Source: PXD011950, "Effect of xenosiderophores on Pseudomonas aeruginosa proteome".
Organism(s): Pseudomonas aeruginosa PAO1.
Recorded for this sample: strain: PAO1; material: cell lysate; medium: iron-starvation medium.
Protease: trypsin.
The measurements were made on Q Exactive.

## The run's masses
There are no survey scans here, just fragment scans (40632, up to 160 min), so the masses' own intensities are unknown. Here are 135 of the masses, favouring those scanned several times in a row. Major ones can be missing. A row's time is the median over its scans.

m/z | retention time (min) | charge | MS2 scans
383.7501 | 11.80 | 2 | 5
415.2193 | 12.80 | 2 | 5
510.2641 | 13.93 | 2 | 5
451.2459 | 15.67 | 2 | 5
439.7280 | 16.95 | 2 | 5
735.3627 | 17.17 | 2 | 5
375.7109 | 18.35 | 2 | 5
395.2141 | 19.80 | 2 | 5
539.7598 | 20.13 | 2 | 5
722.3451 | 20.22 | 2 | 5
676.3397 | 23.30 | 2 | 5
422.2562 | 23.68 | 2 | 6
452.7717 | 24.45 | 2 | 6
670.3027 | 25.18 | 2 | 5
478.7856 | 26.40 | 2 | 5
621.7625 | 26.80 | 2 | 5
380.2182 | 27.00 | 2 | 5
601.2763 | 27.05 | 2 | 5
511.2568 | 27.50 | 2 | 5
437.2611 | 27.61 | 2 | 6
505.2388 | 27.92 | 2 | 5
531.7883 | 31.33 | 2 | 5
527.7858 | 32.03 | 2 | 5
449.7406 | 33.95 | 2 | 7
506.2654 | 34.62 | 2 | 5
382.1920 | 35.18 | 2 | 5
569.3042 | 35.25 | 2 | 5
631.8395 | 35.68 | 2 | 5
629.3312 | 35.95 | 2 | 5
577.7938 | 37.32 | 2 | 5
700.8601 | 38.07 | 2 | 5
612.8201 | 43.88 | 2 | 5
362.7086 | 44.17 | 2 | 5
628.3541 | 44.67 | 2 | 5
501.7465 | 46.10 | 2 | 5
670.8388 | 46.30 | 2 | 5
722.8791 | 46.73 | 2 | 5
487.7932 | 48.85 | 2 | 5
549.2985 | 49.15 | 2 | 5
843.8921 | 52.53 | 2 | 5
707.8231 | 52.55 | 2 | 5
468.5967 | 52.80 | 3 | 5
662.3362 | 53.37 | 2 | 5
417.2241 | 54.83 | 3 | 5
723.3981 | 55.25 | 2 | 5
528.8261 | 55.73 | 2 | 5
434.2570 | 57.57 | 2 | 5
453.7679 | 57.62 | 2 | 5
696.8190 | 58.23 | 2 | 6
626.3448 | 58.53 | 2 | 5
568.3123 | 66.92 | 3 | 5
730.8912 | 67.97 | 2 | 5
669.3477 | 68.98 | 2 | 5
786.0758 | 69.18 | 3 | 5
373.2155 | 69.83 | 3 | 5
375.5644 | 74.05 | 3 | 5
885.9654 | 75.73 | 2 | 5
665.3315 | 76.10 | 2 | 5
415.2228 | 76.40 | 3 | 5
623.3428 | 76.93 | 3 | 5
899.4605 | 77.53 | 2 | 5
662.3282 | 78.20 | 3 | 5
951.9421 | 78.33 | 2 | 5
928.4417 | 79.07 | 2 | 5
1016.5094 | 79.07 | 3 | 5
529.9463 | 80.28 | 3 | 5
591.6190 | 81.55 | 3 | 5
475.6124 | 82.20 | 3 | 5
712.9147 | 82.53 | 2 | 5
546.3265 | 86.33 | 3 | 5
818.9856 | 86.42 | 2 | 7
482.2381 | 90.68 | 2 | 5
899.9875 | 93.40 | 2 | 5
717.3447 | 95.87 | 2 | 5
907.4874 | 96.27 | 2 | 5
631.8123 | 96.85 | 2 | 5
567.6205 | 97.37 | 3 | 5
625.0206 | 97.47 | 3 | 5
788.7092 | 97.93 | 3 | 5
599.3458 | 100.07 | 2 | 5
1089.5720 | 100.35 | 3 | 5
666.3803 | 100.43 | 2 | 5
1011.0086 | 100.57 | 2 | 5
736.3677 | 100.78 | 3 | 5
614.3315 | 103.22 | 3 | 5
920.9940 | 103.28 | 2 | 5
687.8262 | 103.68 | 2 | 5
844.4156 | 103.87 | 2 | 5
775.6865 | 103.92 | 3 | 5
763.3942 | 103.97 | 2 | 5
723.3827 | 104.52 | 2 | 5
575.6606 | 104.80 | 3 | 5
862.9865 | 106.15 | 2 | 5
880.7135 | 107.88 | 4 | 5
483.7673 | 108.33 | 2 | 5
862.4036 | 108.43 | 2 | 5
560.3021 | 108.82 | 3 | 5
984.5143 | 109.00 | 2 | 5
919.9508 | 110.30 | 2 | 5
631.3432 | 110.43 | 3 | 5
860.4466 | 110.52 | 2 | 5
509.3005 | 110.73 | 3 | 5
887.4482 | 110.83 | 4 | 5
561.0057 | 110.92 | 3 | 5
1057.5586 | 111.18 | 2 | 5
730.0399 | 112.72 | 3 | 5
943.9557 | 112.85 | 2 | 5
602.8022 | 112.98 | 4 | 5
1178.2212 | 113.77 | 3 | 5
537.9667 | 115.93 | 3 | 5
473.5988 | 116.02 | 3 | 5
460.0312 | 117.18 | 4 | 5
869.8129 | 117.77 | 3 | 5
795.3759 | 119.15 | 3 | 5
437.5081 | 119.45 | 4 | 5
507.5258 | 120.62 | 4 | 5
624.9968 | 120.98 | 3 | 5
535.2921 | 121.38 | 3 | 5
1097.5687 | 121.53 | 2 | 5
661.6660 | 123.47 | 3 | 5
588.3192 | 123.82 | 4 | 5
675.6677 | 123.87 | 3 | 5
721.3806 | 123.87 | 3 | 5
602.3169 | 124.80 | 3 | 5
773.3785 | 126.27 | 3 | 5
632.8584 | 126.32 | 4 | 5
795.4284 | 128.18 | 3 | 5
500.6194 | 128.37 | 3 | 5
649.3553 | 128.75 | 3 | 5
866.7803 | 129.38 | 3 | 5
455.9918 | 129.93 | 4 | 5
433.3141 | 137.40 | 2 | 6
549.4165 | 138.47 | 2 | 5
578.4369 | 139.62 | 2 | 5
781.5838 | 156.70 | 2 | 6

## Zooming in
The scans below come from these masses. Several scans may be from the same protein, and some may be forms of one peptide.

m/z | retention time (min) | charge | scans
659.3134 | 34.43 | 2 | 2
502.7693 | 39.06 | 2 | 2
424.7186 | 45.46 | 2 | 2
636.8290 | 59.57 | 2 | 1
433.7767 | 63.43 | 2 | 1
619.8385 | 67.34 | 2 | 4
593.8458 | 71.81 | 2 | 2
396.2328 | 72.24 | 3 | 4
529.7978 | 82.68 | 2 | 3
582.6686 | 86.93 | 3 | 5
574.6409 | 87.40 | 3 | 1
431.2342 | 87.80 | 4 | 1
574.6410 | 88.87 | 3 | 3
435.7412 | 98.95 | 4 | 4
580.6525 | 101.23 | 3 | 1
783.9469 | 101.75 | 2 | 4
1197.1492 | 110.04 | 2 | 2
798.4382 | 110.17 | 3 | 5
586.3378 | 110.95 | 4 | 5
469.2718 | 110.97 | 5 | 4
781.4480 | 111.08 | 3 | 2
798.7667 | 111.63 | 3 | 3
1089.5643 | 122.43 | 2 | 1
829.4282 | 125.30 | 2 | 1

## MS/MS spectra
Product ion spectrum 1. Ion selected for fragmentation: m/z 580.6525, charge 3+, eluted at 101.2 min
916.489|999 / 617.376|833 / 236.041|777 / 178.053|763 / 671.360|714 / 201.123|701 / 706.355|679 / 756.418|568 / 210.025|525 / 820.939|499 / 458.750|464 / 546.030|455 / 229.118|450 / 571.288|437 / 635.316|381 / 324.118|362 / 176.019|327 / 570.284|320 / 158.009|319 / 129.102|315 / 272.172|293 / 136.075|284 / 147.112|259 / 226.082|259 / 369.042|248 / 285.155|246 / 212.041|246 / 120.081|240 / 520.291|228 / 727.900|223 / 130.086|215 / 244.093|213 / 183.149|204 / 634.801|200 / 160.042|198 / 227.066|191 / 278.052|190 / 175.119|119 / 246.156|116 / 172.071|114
Assignments: 147.11 -> y1; 617.38 -> y11(2+); 756.42 -> y13(2+); 820.94 -> y14(2+); 229.12 -> b2; 129.10 -> y1-H2O; 130.09 -> y1-NH3; 201.12 -> a2; 136.08 -> imm. Y
Possible peptides: {"VEYDPNRTAHIALLK": "90%"}
From: Large ribosomal subunit protein uL2 (rplB, Q9HWD8)

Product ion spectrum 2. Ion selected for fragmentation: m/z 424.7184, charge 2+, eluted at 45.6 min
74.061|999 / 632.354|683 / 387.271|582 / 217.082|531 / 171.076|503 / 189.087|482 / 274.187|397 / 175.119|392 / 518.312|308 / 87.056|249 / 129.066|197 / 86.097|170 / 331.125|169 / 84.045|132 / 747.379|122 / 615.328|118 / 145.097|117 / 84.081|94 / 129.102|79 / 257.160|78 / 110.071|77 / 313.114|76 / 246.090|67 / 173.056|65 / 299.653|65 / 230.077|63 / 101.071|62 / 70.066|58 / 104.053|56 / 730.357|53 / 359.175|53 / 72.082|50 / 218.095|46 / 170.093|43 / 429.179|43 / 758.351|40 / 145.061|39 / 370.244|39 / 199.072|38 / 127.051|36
Assignments: 175.12 -> y1; 274.19 -> y2; 387.27 -> y3; 518.31 -> y4; 632.35 -> y5; 747.38 -> y6; 217.08 -> b2; 331.13 -> b3; 257.16 -> y2-NH3; 370.24 -> y3-NH3; 615.33 -> y5-NH3; 730.36 -> y6-NH3; 199.07 -> b2-H2O; 313.11 -> b3-H2O; 74.06 -> a1; 189.09 -> a2; 218.10 -> internal NM-CO; 230.08 -> internal DN; 246.09 -> internal NM; 359.18 -> internal NMI; 72.08 -> imm. V; 86.10 -> imm. L/I; 87.06 -> imm. N; 104.05 -> imm. M
Possible peptides: {"TDNMIVR": "99%"}
From: Large ribosomal subunit protein uL2 (rplB, Q9HWD8)

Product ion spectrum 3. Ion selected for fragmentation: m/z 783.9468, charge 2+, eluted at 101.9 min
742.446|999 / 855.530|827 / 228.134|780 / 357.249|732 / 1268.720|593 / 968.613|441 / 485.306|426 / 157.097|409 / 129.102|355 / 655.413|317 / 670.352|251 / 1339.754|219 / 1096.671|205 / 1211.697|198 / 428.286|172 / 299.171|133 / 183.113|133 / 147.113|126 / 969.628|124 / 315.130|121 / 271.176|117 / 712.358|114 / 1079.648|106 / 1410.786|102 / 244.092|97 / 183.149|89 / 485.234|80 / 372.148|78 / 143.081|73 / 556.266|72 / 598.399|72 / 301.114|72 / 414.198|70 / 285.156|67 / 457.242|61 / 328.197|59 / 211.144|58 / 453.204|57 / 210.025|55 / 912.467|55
Assignments: 147.11 -> y1; 357.25 -> y3; 428.29 -> y4; 485.31 -> y5; 655.41 -> y7; 742.45 -> y8; 855.53 -> y9; 968.61 -> y10; 1096.67 -> y11; 1211.70 -> y12; 1268.72 -> y13; 1339.75 -> y14; 1410.79 -> y15; 157.10 -> b2; 228.13 -> b3; 299.17 -> b4; 712.36 -> b8; 1079.65 -> y11-NH3; 453.20 -> b6-H2O; 129.10 -> a2; 271.18 -> a4; 143.08 -> internal AA; 183.15 -> internal PI-CO; 211.14 -> internal PI; 244.09 -> internal DQ; 301.11 -> internal GDQ; 315.13 -> internal AAGD; 372.15 -> internal AGDQ; 414.20 -> internal GDQL
Possible peptides: {"GVAAGDQLISGIGAPIK": "99%"}
From: Large ribosomal subunit protein uL2 (rplB, Q9HWD8)

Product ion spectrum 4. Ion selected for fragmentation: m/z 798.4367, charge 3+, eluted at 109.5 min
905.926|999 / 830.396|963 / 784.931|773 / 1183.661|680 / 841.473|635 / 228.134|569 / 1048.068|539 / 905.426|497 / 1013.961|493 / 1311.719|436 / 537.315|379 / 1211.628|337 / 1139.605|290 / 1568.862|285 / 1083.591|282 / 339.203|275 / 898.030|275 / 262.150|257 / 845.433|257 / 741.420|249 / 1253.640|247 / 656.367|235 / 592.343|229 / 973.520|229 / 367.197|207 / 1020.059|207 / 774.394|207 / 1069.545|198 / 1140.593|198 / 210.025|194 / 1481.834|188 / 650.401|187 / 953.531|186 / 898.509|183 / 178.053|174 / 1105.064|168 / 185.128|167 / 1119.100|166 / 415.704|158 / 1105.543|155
Compared with scan 3, the neutral mass is about 826.41 Da heavier. Recurring here: scan 3's b3. Moved by the same mass: scan 3's y1 to 973.52 (y9 here), y3 to 1183.66 (y11 here), y5 to 1311.72 (y13 here), y7 to 1481.83 (y15 here), y8 to 1568.86 (y16 here).
Assignments: 774.39 -> y7; 845.43 -> y8; 973.52 -> y9; 1183.66 -> y11; 592.34 -> y11(2+); 1311.72 -> y13; 656.37 -> y13(2+); 1481.83 -> y15; 741.42 -> y15(2+); 1568.86 -> y16; 784.93 -> y16(2+); 841.47 -> y17(2+); 898.03 -> y18(2+); 1048.07 -> y21(2+); 1083.59 -> y22(2+); 1119.10 -> y23(2+); 228.13 -> b3; 1139.61 -> b13; 953.53 -> y19-NH3(2+); 339.20 -> internal IGAP
Possible peptides: {"GVAAGDQLISGIGAPIKAGNSMPLR": "99%"}
From: Large ribosomal subunit protein uL2 (rplB, Q9HWD8)

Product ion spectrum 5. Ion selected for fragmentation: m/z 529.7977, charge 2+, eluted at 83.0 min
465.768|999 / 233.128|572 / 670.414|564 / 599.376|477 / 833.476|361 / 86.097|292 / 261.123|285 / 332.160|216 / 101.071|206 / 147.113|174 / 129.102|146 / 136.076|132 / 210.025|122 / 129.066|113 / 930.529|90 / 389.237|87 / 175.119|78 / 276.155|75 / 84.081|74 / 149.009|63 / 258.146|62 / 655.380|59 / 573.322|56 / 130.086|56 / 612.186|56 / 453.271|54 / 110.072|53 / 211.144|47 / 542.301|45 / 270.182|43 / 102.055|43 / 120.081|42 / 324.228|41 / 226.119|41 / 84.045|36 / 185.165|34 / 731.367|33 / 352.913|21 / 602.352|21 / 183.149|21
Assignments: 147.11 -> y1; 276.16 -> y2; 389.24 -> y3; 599.38 -> y5; 670.41 -> y6; 833.48 -> y7; 930.53 -> y8; 465.77 -> y8(2+); 129.07 -> b2; 226.12 -> b3; 129.10 -> y1-H2O; 130.09 -> y1-NH3; 258.15 -> y2-H2O; 101.07 -> a2; 183.15 -> internal PL-CO; 211.14 -> internal PL; 233.13 -> internal PY-CO; 261.12 -> internal PY; 324.23 -> internal PLL; 332.16 -> internal APY; 453.27 -> internal PLLE; 542.30 -> internal PYAPL; 655.38 -> internal PYAPLL; 84.05 -> imm. E-H2O; 84.08 -> imm. K-NH3; 86.10 -> imm. L/I; 102.06 -> imm. E; 136.08 -> imm. Y
Possible peptides: {"GAPYAPLLEK": "99%"}
From: Large ribosomal subunit protein uL2 (rplB, Q9HWD8)

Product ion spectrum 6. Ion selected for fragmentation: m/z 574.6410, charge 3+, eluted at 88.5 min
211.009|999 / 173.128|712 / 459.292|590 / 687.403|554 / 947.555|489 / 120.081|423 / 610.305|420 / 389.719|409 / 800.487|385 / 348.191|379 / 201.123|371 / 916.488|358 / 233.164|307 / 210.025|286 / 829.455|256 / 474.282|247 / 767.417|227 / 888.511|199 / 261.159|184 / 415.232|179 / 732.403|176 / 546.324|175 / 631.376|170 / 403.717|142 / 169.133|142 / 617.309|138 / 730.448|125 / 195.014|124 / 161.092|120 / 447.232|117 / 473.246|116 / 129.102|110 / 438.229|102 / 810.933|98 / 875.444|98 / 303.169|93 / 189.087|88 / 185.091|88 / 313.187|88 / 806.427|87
Assignments: 546.32 -> y5; 732.40 -> y6; 829.46 -> y7; 415.23 -> y7(2+); 916.49 -> y8; 767.42 -> y14(2+); 810.93 -> y15(2+); 189.09 -> b2; 473.25 -> b5; 610.31 -> b6; 806.43 -> b8; 403.72 -> b8(2+); 447.23 -> b9(2+); 617.31 -> b12(2+); 129.10 -> y1-H2O; 875.44 -> b9-H2O; 438.23 -> b9-H2O(2+); 161.09 -> a2
Possible peptides: {"TSAGRHPVSPWGLQTK": "99%"}
From: Large ribosomal subunit protein uL2 (rplB, Q9HWD8)

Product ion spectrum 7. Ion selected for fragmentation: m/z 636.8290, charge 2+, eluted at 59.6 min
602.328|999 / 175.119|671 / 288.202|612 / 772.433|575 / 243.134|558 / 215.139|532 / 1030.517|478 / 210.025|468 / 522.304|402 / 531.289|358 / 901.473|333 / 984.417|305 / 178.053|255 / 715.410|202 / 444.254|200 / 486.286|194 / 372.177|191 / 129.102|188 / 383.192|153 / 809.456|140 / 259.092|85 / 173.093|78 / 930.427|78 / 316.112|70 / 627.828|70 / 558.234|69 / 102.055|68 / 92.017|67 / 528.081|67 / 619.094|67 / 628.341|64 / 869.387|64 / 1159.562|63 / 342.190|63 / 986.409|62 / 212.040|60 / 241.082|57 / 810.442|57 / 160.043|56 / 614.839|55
Assignments: 175.12 -> y1; 444.25 -> y4; 531.29 -> y5; 602.33 -> y6; 715.41 -> y7; 772.43 -> y8; 901.47 -> y9; 1030.52 -> y10; 1159.56 -> y11; 243.13 -> b2; 372.18 -> b3; 215.14 -> a2; 173.09 -> internal TA; 241.08 -> internal EE-H2O; 259.09 -> internal EE; 316.11 -> internal EEG; 102.06 -> imm. E
Possible peptides: {"LEEEGIASPTAR": "90%"}
From: UDP-N-acetylenolpyruvoylglucosamine reductase (murB, Q9HZM7)

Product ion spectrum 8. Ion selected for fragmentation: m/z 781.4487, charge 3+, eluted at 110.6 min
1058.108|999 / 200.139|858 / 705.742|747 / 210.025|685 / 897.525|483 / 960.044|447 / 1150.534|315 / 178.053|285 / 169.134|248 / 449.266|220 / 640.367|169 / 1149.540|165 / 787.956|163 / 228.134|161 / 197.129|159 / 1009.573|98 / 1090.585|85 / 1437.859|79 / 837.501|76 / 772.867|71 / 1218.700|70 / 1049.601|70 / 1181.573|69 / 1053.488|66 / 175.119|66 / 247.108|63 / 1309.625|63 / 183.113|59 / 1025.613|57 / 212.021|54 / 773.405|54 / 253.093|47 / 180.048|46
Assignments: 175.12 -> y1; 897.53 -> y9; 449.27 -> y9(2+); 1025.61 -> y10; 1437.86 -> y14; 787.96 -> y15(2+); 837.50 -> y16(2+); 960.04 -> y19(2+); 1009.57 -> y20(2+); 1058.11 -> y21(2+); 705.74 -> y21(3+); 228.13 -> b2; 1049.60 -> y21-NH3(2+); 200.14 -> a2; 169.13 -> internal PV-CO; 197.13 -> internal PV
Possible peptides: {"NIPVGSTVHGIELKPGKGAQIAR": "90%"}
From: Large ribosomal subunit protein uL2 (rplB, Q9HWD8)

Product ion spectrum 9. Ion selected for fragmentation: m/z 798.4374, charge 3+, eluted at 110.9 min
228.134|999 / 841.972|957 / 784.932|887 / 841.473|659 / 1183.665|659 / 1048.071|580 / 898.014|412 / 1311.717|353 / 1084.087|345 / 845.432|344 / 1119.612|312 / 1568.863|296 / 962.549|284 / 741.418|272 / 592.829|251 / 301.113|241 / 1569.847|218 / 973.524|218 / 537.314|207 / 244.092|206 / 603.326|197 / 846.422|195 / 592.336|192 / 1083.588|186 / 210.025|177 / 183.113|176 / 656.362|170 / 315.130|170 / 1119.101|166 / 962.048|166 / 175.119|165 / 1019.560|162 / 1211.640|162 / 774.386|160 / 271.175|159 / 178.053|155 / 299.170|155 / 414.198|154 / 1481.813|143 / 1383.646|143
The same precursor as scan 4. Recurring here: that scan's y15(2+), y16, y16(2+), y17(2+), y18(2+), y21(2+), y22(2+) and y23(2+).
Assignments: 175.12 -> y1; 603.33 -> y5; 774.39 -> y7; 845.43 -> y8; 973.52 -> y9; 1183.67 -> y11; 592.34 -> y11(2+); 1311.72 -> y13; 656.36 -> y13(2+); 1481.81 -> y15; 741.42 -> y15(2+); 1568.86 -> y16; 784.93 -> y16(2+); 841.47 -> y17(2+); 898.01 -> y18(2+); 962.05 -> y19(2+); 1019.56 -> y20(2+); 1048.07 -> y21(2+); 1083.59 -> y22(2+); 1119.10 -> y23(2+); 228.13 -> b3; 299.17 -> b4; 271.18 -> y2-NH3; 244.09 -> internal DQ; 301.11 -> internal GDQ; 315.13 -> internal AAGD; 414.20 -> internal GDQL; 841.97 -> y17(2+)+i; 962.55 -> y19(2+)+i; 1084.09 -> y22(2+)+i; 1119.61 -> y23(2+)+i
Possible peptides: {"GVAAGDQLISGIGAPIKAGNSMPLR": "99%"}
From: Large ribosomal subunit protein uL2 (rplB, Q9HWD8)

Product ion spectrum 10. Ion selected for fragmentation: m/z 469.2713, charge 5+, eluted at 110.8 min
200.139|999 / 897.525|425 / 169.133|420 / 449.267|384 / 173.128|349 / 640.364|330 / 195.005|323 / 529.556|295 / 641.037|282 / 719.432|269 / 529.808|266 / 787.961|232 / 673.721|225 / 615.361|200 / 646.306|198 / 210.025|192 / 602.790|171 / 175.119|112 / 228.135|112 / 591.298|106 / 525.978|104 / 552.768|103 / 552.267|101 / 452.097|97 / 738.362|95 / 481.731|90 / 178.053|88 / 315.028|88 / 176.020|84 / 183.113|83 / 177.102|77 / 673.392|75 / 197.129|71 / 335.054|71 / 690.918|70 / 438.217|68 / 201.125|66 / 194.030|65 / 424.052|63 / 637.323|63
The same neutral mass as scan 8, in a different charge state and at about the same time. Recurring here: that scan's b2, y1, y9, y9(2+) and y15(2+).
Assignments: 175.12 -> y1; 615.36 -> y6; 897.53 -> y9; 449.27 -> y9(2+); 690.92 -> y13(2+); 719.43 -> y14(2+); 787.96 -> y15(2+); 640.36 -> y19(3+); 673.39 -> y20(3+); 228.14 -> b2; 200.14 -> a2; 169.13 -> internal PV-CO; 173.13 -> internal TV-CO; 183.11 -> internal TV-H2O; 197.13 -> internal PV; 201.13 -> internal TV
Possible peptides: {"NIPVGSTVHGIELKPGKGAQIAR": "90%"}
From: Large ribosomal subunit protein uL2 (rplB, Q9HWD8)

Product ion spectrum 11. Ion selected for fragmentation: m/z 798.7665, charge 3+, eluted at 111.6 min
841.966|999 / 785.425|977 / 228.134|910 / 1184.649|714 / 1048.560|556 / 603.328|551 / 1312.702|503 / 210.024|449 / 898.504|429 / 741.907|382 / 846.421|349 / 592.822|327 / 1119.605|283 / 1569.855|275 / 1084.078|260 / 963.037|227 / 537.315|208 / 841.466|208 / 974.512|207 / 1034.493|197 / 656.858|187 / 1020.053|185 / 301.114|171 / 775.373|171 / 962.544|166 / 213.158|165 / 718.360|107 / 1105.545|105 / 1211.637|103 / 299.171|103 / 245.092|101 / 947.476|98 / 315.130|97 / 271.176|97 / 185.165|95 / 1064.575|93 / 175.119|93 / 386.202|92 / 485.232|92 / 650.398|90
Relative to scan 9, the neutral mass is about 0.99 Da heavier. Recurring here: scan 9's b3, b4, y1 and y5. Shifted by that mass, divided by the ion's charge: that scan's y7 to 775.37, y8 to 846.42, y9 to 974.51, y11 to 1184.65, y11(2+) to 592.82.
Assignments: 175.12 -> y1; 603.33 -> y5; 718.36 -> y6; 775.37 -> y7; 846.42 -> y8; 974.51 -> y9; 1184.65 -> y11; 592.82 -> y11(2+); 1312.70 -> y13; 656.86 -> y13(2+); 741.91 -> y15(2+); 1569.86 -> y16; 785.43 -> y16(2+); 841.97 -> y17(2+); 898.50 -> y18(2+); 962.54 -> y19(2+); 1020.05 -> y20(2+); 1048.56 -> y21(2+); 1084.08 -> y22(2+); 1119.61 -> y23(2+); 228.13 -> b3; 299.17 -> b4; 271.18 -> y2-NH3; 1064.58 -> b12-H2O; 301.11 -> internal GDQ; 315.13 -> internal AAGD
Possible peptides: {"GVAAGDQLISGIGAPIKAGN[Deamidated]SMPLR": "99%"}
From: Large ribosomal subunit protein uL2 (rplB, Q9HWD8)

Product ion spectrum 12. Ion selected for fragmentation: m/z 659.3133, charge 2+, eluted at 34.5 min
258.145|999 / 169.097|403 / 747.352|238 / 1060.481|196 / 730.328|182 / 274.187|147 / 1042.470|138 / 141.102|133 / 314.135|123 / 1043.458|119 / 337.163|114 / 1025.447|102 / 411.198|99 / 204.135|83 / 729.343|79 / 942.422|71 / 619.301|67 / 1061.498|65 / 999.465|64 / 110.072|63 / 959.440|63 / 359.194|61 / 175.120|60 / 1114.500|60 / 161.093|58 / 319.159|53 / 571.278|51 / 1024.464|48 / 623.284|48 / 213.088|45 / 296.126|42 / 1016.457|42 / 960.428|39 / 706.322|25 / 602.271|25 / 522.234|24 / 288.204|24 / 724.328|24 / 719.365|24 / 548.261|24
Assignments: 161.09 -> y2; 258.15 -> y3; 359.19 -> y4; 571.28 -> y6; 337.16 -> b3; 619.30 -> b6; 747.35 -> b7; 959.44 -> b9; 1060.48 -> b10; 602.27 -> b6-NH3; 729.34 -> b7-H2O; 730.33 -> b7-NH3; 942.42 -> b9-NH3; 1042.47 -> b10-H2O; 1043.46 -> b10-NH3; 522.23 -> b10-NH3(2+); 719.37 -> a7; 141.10 -> internal PA-CO; 169.10 -> internal PA; 213.09 -> internal PD; 296.13 -> internal PDT-H2O; 314.14 -> internal PDT; 411.20 -> internal PANQ; 623.28 -> internal PANQPD; 110.07 -> imm. H
Possible peptides: {"QAHPANQPDTPAA": "99%"}
From: Maleylacetoacetate isomerase (maiA, P57109)

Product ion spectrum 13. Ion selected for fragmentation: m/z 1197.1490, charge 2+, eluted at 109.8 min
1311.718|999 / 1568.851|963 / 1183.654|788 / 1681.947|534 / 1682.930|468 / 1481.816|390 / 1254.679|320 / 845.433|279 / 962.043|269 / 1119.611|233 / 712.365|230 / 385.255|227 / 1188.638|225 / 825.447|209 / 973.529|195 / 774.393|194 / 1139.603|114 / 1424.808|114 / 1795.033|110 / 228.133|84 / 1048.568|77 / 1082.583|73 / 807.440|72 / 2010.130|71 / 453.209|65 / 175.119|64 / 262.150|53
The same neutral mass as scan 4, in a different charge state and at about the same time. The peaks in common include scan 4's b13, y7, y8, y9, y11, y13, y15 and y16.
Assignments: 175.12 -> y1; 385.26 -> y3; 774.39 -> y7; 845.43 -> y8; 973.53 -> y9; 1183.65 -> y11; 1254.68 -> y12; 1311.72 -> y13; 1424.81 -> y14; 1481.82 -> y15; 1568.85 -> y16; 1681.95 -> y17; 1795.03 -> y18; 962.04 -> y19(2+); 228.13 -> b3; 712.37 -> b8; 825.45 -> b9; 1082.58 -> b12; 1139.60 -> b13; 453.21 -> b6-H2O; 807.44 -> b9-H2O; 1188.64 -> parent-NH3(2+)
Possible peptides: {"GVAAGDQLISGIGAPIKAGNSMPLR": "99%"}
From: Large ribosomal subunit protein uL2 (rplB, Q9HWD8)

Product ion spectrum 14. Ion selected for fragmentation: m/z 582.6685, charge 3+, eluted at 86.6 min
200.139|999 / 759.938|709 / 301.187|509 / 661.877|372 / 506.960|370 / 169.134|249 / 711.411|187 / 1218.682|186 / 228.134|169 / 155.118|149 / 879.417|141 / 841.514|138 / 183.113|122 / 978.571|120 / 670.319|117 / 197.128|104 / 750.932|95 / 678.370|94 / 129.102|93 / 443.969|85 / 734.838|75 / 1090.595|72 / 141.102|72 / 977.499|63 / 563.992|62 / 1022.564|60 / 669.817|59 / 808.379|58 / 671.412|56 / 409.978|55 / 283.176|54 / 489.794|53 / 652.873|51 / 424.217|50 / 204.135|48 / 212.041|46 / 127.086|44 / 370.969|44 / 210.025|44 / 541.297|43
Relative to scan 10, the neutral mass is about 596.34 Da lighter. Shared peaks include that scan's b2. Moved by the same mass, divided by the ion's charge: that scan's y9 to 301.19 (y3 here), y15(2+) to 489.79 (y9(2+) here).
Assignments: 204.14 -> y2; 301.19 -> y3; 671.41 -> y6; 841.51 -> y8; 978.57 -> y9; 489.79 -> y9(2+); 661.88 -> y13(2+); 711.41 -> y14(2+); 759.94 -> y15(2+); 506.96 -> y15(3+); 228.13 -> b2; 129.10 -> y1-H2O; 283.18 -> y3-H2O; 652.87 -> y13-H2O(2+); 750.93 -> y15-H2O(2+); 200.14 -> a2; 169.13 -> internal PV-CO; 197.13 -> internal PV; 541.30 -> internal PVGSTV
Possible peptides: {"NIPVGSTVHGIELKPGK": "99%"}
From: Large ribosomal subunit protein uL2 (rplB, Q9HWD8)

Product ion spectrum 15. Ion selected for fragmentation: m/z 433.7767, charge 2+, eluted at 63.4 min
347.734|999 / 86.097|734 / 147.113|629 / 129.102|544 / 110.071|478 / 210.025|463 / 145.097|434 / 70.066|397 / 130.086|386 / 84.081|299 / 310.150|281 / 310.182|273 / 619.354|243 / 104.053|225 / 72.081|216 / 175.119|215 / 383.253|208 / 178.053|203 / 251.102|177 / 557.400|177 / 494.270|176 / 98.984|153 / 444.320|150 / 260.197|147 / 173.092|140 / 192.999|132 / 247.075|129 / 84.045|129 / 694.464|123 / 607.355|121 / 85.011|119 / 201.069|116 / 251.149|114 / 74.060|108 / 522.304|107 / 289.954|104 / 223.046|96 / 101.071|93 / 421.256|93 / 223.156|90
Assignments: 147.11 -> y1; 260.20 -> y2; 444.32 -> y4; 557.40 -> y5; 694.46 -> y6; 347.73 -> y6(2+); 383.25 -> y7(2+); 173.09 -> b2; 310.15 -> b3; 494.27 -> b5; 607.36 -> b6; 129.10 -> y1-H2O; 130.09 -> y1-NH3; 74.06 -> a1; 145.10 -> a2; 223.16 -> internal HI-CO; 251.15 -> internal HI; 84.08 -> imm. K-NH3; 86.10 -> imm. L/I; 110.07 -> imm. H
Possible peptides: {"TAHIALLK": "99%"}
From: Large ribosomal subunit protein uL2 (rplB, Q9HWD8)

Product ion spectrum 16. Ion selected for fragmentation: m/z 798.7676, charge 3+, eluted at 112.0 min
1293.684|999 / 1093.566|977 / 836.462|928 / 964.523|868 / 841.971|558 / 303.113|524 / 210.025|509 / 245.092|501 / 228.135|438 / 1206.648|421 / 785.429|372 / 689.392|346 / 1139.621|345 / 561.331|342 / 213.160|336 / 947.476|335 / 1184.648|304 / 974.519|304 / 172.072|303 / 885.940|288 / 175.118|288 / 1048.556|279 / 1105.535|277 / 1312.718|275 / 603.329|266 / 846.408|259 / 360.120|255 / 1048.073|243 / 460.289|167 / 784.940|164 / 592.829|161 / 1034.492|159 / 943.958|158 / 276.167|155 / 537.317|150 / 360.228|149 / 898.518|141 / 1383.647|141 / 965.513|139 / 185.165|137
The same precursor as scan 11 and at about the same time. Shared peaks include that scan's y9, y11, y11(2+), y13, y16(2+), y17(2+), y18(2+) and y21(2+).
Assignments: 175.12 -> y1; 603.33 -> y5; 846.41 -> y8; 974.52 -> y9; 1184.65 -> y11; 592.83 -> y11(2+); 1312.72 -> y13; 785.43 -> y16(2+); 841.97 -> y17(2+); 898.52 -> y18(2+); 1048.56 -> y21(2+); 228.14 -> b3; 1139.62 -> b13
Possible peptides: {"GVAAGDQLISGIGAPIKAGN[Deamidated]SMPLR": "95%"}
From: Large ribosomal subunit protein uL2 (rplB, Q9HWD8)

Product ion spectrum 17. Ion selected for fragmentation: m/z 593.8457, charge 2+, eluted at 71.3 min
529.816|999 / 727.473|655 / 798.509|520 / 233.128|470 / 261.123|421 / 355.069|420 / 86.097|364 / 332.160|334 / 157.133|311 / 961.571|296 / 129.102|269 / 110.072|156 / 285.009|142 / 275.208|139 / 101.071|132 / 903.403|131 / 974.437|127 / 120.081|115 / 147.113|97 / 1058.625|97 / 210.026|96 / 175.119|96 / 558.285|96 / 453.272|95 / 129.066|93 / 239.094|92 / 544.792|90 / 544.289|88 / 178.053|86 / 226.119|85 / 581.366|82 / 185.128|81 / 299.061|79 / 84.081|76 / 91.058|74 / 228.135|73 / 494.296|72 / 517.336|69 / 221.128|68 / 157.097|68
Compared with scan 5, this peptide measures about 128.10 Da heavier. Shared peaks include that scan's b2, b3 and y1. Shifted by that mass: that scan's y3 to 517.34 (y4 here), y5 to 727.47 (y6 here), y6 to 798.51 (y7 here), y7 to 961.57 (y8 here), y8 to 1058.63 (y9 here).
Assignments: 147.11 -> y1; 275.21 -> y2; 517.34 -> y4; 727.47 -> y6; 798.51 -> y7; 961.57 -> y8; 1058.63 -> y9; 529.82 -> y9(2+); 129.07 -> b2; 226.12 -> b3; 129.10 -> y1-H2O; 101.07 -> a2; 233.13 -> internal PY-CO; 261.12 -> internal PY; 332.16 -> internal APY; 453.27 -> internal PLLE; 581.37 -> internal PLLEK; 84.08 -> imm. K-NH3; 86.10 -> imm. L/I
Possible peptides: {"GAPYAPLLEKK": "99%"}
From: Large ribosomal subunit protein uL2 (rplB, Q9HWD8)

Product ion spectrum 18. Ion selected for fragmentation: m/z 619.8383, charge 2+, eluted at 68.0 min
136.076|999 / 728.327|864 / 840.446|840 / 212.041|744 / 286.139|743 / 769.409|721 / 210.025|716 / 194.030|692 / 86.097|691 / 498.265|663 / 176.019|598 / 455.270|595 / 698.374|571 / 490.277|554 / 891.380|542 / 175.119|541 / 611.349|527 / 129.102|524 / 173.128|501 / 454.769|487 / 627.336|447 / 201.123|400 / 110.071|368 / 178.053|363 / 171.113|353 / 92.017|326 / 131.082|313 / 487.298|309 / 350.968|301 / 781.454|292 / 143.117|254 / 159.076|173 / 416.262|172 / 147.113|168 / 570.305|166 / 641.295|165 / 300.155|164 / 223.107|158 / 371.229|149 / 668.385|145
Assignments: 175.12 -> y1; 490.28 -> y4; 627.34 -> y5; 698.37 -> y6; 769.41 -> y7; 840.45 -> y8; 570.31 -> y11(2+); 171.11 -> b2; 286.14 -> b3; 143.12 -> a2; 300.16 -> internal ADL; 86.10 -> imm. L/I; 110.07 -> imm. H
Possible peptides: {"VADLAAAHPAFR": "99%"}
From: Maleylacetoacetate isomerase (maiA, P57109)

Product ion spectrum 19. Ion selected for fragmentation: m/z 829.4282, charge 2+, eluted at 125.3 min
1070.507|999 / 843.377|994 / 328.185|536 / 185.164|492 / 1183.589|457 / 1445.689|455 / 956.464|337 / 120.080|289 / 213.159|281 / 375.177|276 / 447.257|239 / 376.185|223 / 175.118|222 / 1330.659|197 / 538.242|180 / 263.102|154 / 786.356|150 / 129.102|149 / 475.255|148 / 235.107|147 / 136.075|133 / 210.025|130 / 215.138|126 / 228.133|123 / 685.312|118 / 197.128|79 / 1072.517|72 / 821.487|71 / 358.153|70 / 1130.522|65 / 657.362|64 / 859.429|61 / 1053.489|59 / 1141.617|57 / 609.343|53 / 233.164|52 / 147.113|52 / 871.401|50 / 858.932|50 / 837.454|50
Assignments: no assignments
Possible peptides: unknown

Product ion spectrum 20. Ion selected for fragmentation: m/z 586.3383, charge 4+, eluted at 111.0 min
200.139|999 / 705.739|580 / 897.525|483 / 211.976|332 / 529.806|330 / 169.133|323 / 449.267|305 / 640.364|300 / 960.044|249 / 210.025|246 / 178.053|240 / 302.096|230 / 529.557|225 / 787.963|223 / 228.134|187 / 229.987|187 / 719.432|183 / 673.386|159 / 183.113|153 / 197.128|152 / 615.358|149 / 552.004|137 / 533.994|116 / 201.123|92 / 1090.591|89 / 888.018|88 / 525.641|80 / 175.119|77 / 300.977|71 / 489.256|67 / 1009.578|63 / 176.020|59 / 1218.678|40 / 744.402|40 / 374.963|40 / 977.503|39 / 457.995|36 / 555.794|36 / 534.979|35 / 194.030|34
The same neutral mass as scan 8, in a different charge state and at about the same time. Shared peaks include that scan's b2, y1, y9, y9(2+), y15(2+), y19(2+), y20(2+) and y21(3+).
Assignments: 175.12 -> y1; 615.36 -> y6; 897.53 -> y9; 449.27 -> y9(2+); 719.43 -> y14(2+); 787.96 -> y15(2+); 525.64 -> y15(3+); 888.02 -> y17(2+); 960.04 -> y19(2+); 640.36 -> y19(3+); 1009.58 -> y20(2+); 673.39 -> y20(3+); 705.74 -> y21(3+); 529.56 -> y21(4+); 228.13 -> b2; 200.14 -> a2; 169.13 -> internal PV-CO; 183.11 -> internal TV-H2O; 197.13 -> internal PV; 201.12 -> internal TV; 529.81 -> y21(4+)+i
Possible peptides: {"NIPVGSTVHGIELKPGKGAQIAR": "90%"}
From: Large ribosomal subunit protein uL2 (rplB, Q9HWD8)

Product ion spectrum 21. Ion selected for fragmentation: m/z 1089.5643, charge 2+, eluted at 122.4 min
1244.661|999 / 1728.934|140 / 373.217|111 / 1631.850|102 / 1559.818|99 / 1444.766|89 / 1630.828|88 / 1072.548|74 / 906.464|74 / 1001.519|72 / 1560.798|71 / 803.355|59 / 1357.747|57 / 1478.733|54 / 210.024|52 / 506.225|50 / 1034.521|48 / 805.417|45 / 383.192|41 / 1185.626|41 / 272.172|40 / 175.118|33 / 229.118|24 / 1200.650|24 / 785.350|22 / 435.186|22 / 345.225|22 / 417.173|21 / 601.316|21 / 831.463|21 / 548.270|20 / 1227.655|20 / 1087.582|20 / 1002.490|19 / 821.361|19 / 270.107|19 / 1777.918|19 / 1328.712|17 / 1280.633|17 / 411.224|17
Assignments: 175.12 -> y1; 272.17 -> y2; 373.22 -> y3; 805.42 -> y7; 906.46 -> y8; 1034.52 -> y9; 1244.66 -> y11; 1357.75 -> y12; 1444.77 -> y13; 1559.82 -> y14; 1630.83 -> y15; 1777.92 -> y16; 229.12 -> b2; 548.27 -> b5; 821.36 -> b8; 383.19 -> b4-H2O; 803.36 -> b8-H2O; 435.19 -> internal DATF
Possible peptides: {"LDATFADSIPLQTGFLDTPR": "90%"}
From: Probable amino acid binding protein (PA3865, Q9HXE1)

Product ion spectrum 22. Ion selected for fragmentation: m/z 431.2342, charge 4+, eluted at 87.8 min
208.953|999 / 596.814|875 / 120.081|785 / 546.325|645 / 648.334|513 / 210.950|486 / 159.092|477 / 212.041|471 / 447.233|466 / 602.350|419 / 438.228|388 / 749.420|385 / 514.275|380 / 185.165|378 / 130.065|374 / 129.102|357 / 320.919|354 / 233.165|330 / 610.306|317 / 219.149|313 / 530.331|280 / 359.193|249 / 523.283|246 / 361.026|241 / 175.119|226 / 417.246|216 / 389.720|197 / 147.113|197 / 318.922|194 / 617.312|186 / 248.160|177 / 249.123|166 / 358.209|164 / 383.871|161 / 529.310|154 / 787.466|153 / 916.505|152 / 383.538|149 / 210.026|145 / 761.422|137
The same neutral mass as scan 6, in a different charge state. Shared peaks include that scan's b6, b9(2+), b12(2+) and y5.
Assignments: 147.11 -> y1; 248.16 -> y2; 546.33 -> y5; 610.31 -> b6; 447.23 -> b9(2+); 617.31 -> b12(2+); 129.10 -> y1-H2O; 358.21 -> y3-H2O; 359.19 -> y3-NH3; 438.23 -> b9-H2O(2+); 159.09 -> imm. W
Possible peptides: {"TSAGRHPVSPWGLQTK": "90%"}
From: Large ribosomal subunit protein uL2 (rplB, Q9HWD8)

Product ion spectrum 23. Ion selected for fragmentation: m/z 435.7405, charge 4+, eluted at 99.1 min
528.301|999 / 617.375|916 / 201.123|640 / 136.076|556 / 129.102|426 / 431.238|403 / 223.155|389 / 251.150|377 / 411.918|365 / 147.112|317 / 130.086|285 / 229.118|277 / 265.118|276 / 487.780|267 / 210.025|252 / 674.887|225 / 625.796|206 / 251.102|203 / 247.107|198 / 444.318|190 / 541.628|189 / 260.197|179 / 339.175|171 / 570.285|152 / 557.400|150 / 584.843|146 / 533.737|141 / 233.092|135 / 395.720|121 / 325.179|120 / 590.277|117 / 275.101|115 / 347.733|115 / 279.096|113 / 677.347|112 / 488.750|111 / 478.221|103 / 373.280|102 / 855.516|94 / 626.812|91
Same neutral mass as scan 1, in a different charge state, but 2 min earlier. Recurring here: that scan's b2, y1 and y11(2+).
Assignments: 147.11 -> y1; 260.20 -> y2; 373.28 -> y3; 444.32 -> y4; 557.40 -> y5; 347.73 -> y6(2+); 617.38 -> y11(2+); 411.92 -> y11(3+); 674.89 -> y12(2+); 229.12 -> b2; 129.10 -> y1-H2O; 130.09 -> y1-NH3; 201.12 -> a2; 431.24 -> parent-H2O(4+); 223.16 -> internal HI-CO; 251.10 -> internal YD-CO; 251.15 -> internal HI; 279.10 -> internal YD; 677.35 -> internal PNRTAH; 136.08 -> imm. Y
Possible peptides: {"VEYDPNRTAHIALLK": "99%"}
From: Large ribosomal subunit protein uL2 (rplB, Q9HWD8)

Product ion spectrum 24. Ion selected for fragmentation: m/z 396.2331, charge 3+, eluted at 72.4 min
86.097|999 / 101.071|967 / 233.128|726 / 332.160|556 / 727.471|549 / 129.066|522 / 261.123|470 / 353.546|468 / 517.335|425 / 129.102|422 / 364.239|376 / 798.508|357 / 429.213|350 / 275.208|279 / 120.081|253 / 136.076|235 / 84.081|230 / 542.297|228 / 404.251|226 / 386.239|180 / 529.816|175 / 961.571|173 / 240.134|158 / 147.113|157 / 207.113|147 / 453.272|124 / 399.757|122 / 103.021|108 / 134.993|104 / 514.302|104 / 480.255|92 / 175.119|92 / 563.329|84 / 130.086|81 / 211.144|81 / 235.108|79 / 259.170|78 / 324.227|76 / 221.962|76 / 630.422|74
The same neutral mass as scan 17, at another charge. The peaks in common include that scan's b2, y1, y2, y4, y6, y7, y8 and y9(2+).
Assignments: 147.11 -> y1; 275.21 -> y2; 404.25 -> y3; 517.34 -> y4; 259.17 -> y4(2+); 630.42 -> y5; 727.47 -> y6; 364.24 -> y6(2+); 798.51 -> y7; 399.76 -> y7(2+); 961.57 -> y8; 529.82 -> y9(2+); 353.55 -> y9(3+); 129.07 -> b2; 129.10 -> y1-H2O; 130.09 -> y1-NH3; 386.24 -> y3-H2O; 101.07 -> a2; 207.11 -> internal YA-CO; 211.14 -> internal PL; 233.13 -> internal PY-CO; 235.11 -> internal YA; 261.12 -> internal PY; 324.23 -> internal PLL; 332.16 -> internal APY; 429.21 -> internal PYAP; 453.27 -> internal PLLE; 542.30 -> internal PYAPL; 84.08 -> imm. K-NH3; 86.10 -> imm. L/I; 136.08 -> imm. Y
Possible peptides: {"GAPYAPLLEKK": "99%"}
From: Large ribosomal subunit protein uL2 (rplB, Q9HWD8)

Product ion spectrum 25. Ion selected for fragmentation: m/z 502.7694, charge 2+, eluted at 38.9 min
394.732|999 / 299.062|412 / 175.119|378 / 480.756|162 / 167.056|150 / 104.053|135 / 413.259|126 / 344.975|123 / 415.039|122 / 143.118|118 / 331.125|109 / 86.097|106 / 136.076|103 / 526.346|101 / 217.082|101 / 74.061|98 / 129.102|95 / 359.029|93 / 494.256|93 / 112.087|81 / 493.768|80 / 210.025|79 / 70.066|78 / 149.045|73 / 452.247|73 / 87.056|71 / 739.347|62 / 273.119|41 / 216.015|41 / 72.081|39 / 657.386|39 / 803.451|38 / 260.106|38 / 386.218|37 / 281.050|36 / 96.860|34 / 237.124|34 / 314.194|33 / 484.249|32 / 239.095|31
Relative to scan 2, this peptide measures about 156.10 Da heavier. The peaks in common include that scan's b2, b3 and y1.
Assignments: 175.12 -> y1; 394.73 -> y6(2+); 452.25 -> y7(2+); 217.08 -> b2; 331.13 -> b3; 314.19 -> y2-NH3; 413.26 -> y3-NH3; 526.35 -> y4-NH3; 657.39 -> y5-NH3; 386.22 -> y6-NH3(2+); 74.06 -> a1; 493.77 -> parent-H2O(2+); 494.26 -> parent-NH3(2+); 72.08 -> imm. V; 86.10 -> imm. L/I; 87.06 -> imm. N; 104.05 -> imm. M; 112.09 -> imm. R-NH3
Possible peptides: {"TDNMIVRR": "95%"}
From: Large ribosomal subunit protein uL2 (rplB, Q9HWD8)

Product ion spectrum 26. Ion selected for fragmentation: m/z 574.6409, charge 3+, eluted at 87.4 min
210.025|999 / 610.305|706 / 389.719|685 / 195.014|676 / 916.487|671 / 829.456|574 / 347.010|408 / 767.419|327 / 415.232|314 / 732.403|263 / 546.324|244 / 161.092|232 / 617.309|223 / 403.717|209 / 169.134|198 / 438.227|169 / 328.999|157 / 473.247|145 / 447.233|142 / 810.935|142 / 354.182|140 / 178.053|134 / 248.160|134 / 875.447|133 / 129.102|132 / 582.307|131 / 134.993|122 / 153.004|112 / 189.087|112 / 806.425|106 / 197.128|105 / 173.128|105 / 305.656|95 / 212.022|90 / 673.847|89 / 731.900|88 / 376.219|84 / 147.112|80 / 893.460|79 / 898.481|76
The same precursor as scan 6. Shared peaks include that scan's b12(2+), y5, y6, y7, y7(2+), y8, y14(2+) and y15(2+).
Assignments: 147.11 -> y1; 248.16 -> y2; 376.22 -> y3; 546.32 -> y5; 732.40 -> y6; 829.46 -> y7; 415.23 -> y7(2+); 916.49 -> y8; 731.90 -> y13(2+); 767.42 -> y14(2+); 810.94 -> y15(2+); 189.09 -> b2; 473.25 -> b5; 610.31 -> b6; 305.66 -> b6(2+); 354.18 -> b7(2+); 806.43 -> b8; 403.72 -> b8(2+); 893.46 -> b9; 447.23 -> b9(2+); 617.31 -> b12(2+); 673.85 -> b13(2+); 129.10 -> y1-H2O; 898.48 -> y8-H2O; 875.45 -> b9-H2O; 438.23 -> b9-H2O(2+); 161.09 -> a2; 582.31 -> a6; 169.13 -> internal PV-CO; 197.13 -> internal PV
Possible peptides: {"TSAGRHPVSPWGLQTK": "99%"}
From: Large ribosomal subunit protein uL2 (rplB, Q9HWD8)

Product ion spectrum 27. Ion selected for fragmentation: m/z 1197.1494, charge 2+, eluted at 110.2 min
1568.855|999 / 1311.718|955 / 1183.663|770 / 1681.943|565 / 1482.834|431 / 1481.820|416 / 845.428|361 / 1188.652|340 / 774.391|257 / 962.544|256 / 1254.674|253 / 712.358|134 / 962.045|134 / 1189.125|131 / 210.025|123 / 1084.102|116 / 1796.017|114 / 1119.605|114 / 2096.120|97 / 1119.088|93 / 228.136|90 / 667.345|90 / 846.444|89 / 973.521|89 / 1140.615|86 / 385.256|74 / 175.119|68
Same precursor as scan 13 and at about the same time. Shared peaks include scan 13's y8, y9, y11, y13, y15, y16, y17 and y19(2+).
Assignments: 175.12 -> y1; 385.26 -> y3; 774.39 -> y7; 845.43 -> y8; 973.52 -> y9; 1183.66 -> y11; 1311.72 -> y13; 1481.82 -> y15; 1568.86 -> y16; 1681.94 -> y17; 962.05 -> y19(2+); 228.14 -> b3; 712.36 -> b8; 962.54 -> y19(2+)+i; 1482.83 -> y15+i
Possible peptides: {"GVAAGDQLISGIGAPIKAGNSMPLR": "99%"}
From: Large ribosomal subunit protein uL2 (rplB, Q9HWD8)

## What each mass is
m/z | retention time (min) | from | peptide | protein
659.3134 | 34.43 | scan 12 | QAHPANQPDTPAA | maiA
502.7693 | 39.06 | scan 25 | TDNMIVRR | rplB
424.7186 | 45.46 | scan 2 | TDNMIVR | rplB
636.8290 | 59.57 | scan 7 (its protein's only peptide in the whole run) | LEEEGIASPTAR | murB (rests on one peptide)
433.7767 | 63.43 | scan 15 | TAHIALLK | rplB
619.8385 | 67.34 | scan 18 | VADLAAAHPAFR | maiA
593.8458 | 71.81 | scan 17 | GAPYAPLLEKK | rplB
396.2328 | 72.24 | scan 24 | GAPYAPLLEKK | rplB
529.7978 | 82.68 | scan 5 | GAPYAPLLEK | rplB
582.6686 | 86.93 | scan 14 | NIPVGSTVHGIELKPGK | rplB
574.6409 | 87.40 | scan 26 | TSAGRHPVSPWGLQTK | rplB
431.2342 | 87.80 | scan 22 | TSAGRHPVSPWGLQTK | rplB
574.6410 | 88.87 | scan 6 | TSAGRHPVSPWGLQTK | rplB
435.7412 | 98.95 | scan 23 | VEYDPNRTAHIALLK | rplB
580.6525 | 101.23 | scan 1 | VEYDPNRTAHIALLK | rplB
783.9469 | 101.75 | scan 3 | GVAAGDQLISGIGAPIK | rplB
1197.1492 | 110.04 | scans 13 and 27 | GVAAGDQLISGIGAPIKAGNSMPLR | rplB
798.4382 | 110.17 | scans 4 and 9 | GVAAGDQLISGIGAPIKAGNSMPLR | rplB
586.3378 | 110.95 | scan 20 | NIPVGSTVHGIELKPGKGAQIAR | rplB
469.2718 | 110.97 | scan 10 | NIPVGSTVHGIELKPGKGAQIAR | rplB
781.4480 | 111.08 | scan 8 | NIPVGSTVHGIELKPGKGAQIAR | rplB
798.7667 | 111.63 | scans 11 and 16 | GVAAGDQLISGIGAPIKAGN[Deamidated]SMPLR | rplB
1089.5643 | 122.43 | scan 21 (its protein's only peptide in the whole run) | LDATFADSIPLQTGFLDTPR | Probable amino acid binding protein (Q9HXE1) (rests on one peptide)
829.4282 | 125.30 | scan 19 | unknown | -

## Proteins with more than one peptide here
- Scans 1, 2, 3, 4, 5, 6, 8, 9, 10, 11, 13, 14, 15, 16, 17, 20, 22, 23, 24, 25, 26 and 27: 11 peptides of Large ribosomal subunit protein uL2 (rplB, Q9HWD8). These scans cover residues 27-37, 81-95, 109-156, 239-254 and 264-271 of its 273 residues.
- Scans 12 and 18: 2 peptides of Maleylacetoacetate isomerase (maiA, P57109). These scans cover residues 188-212 of its 212 residues.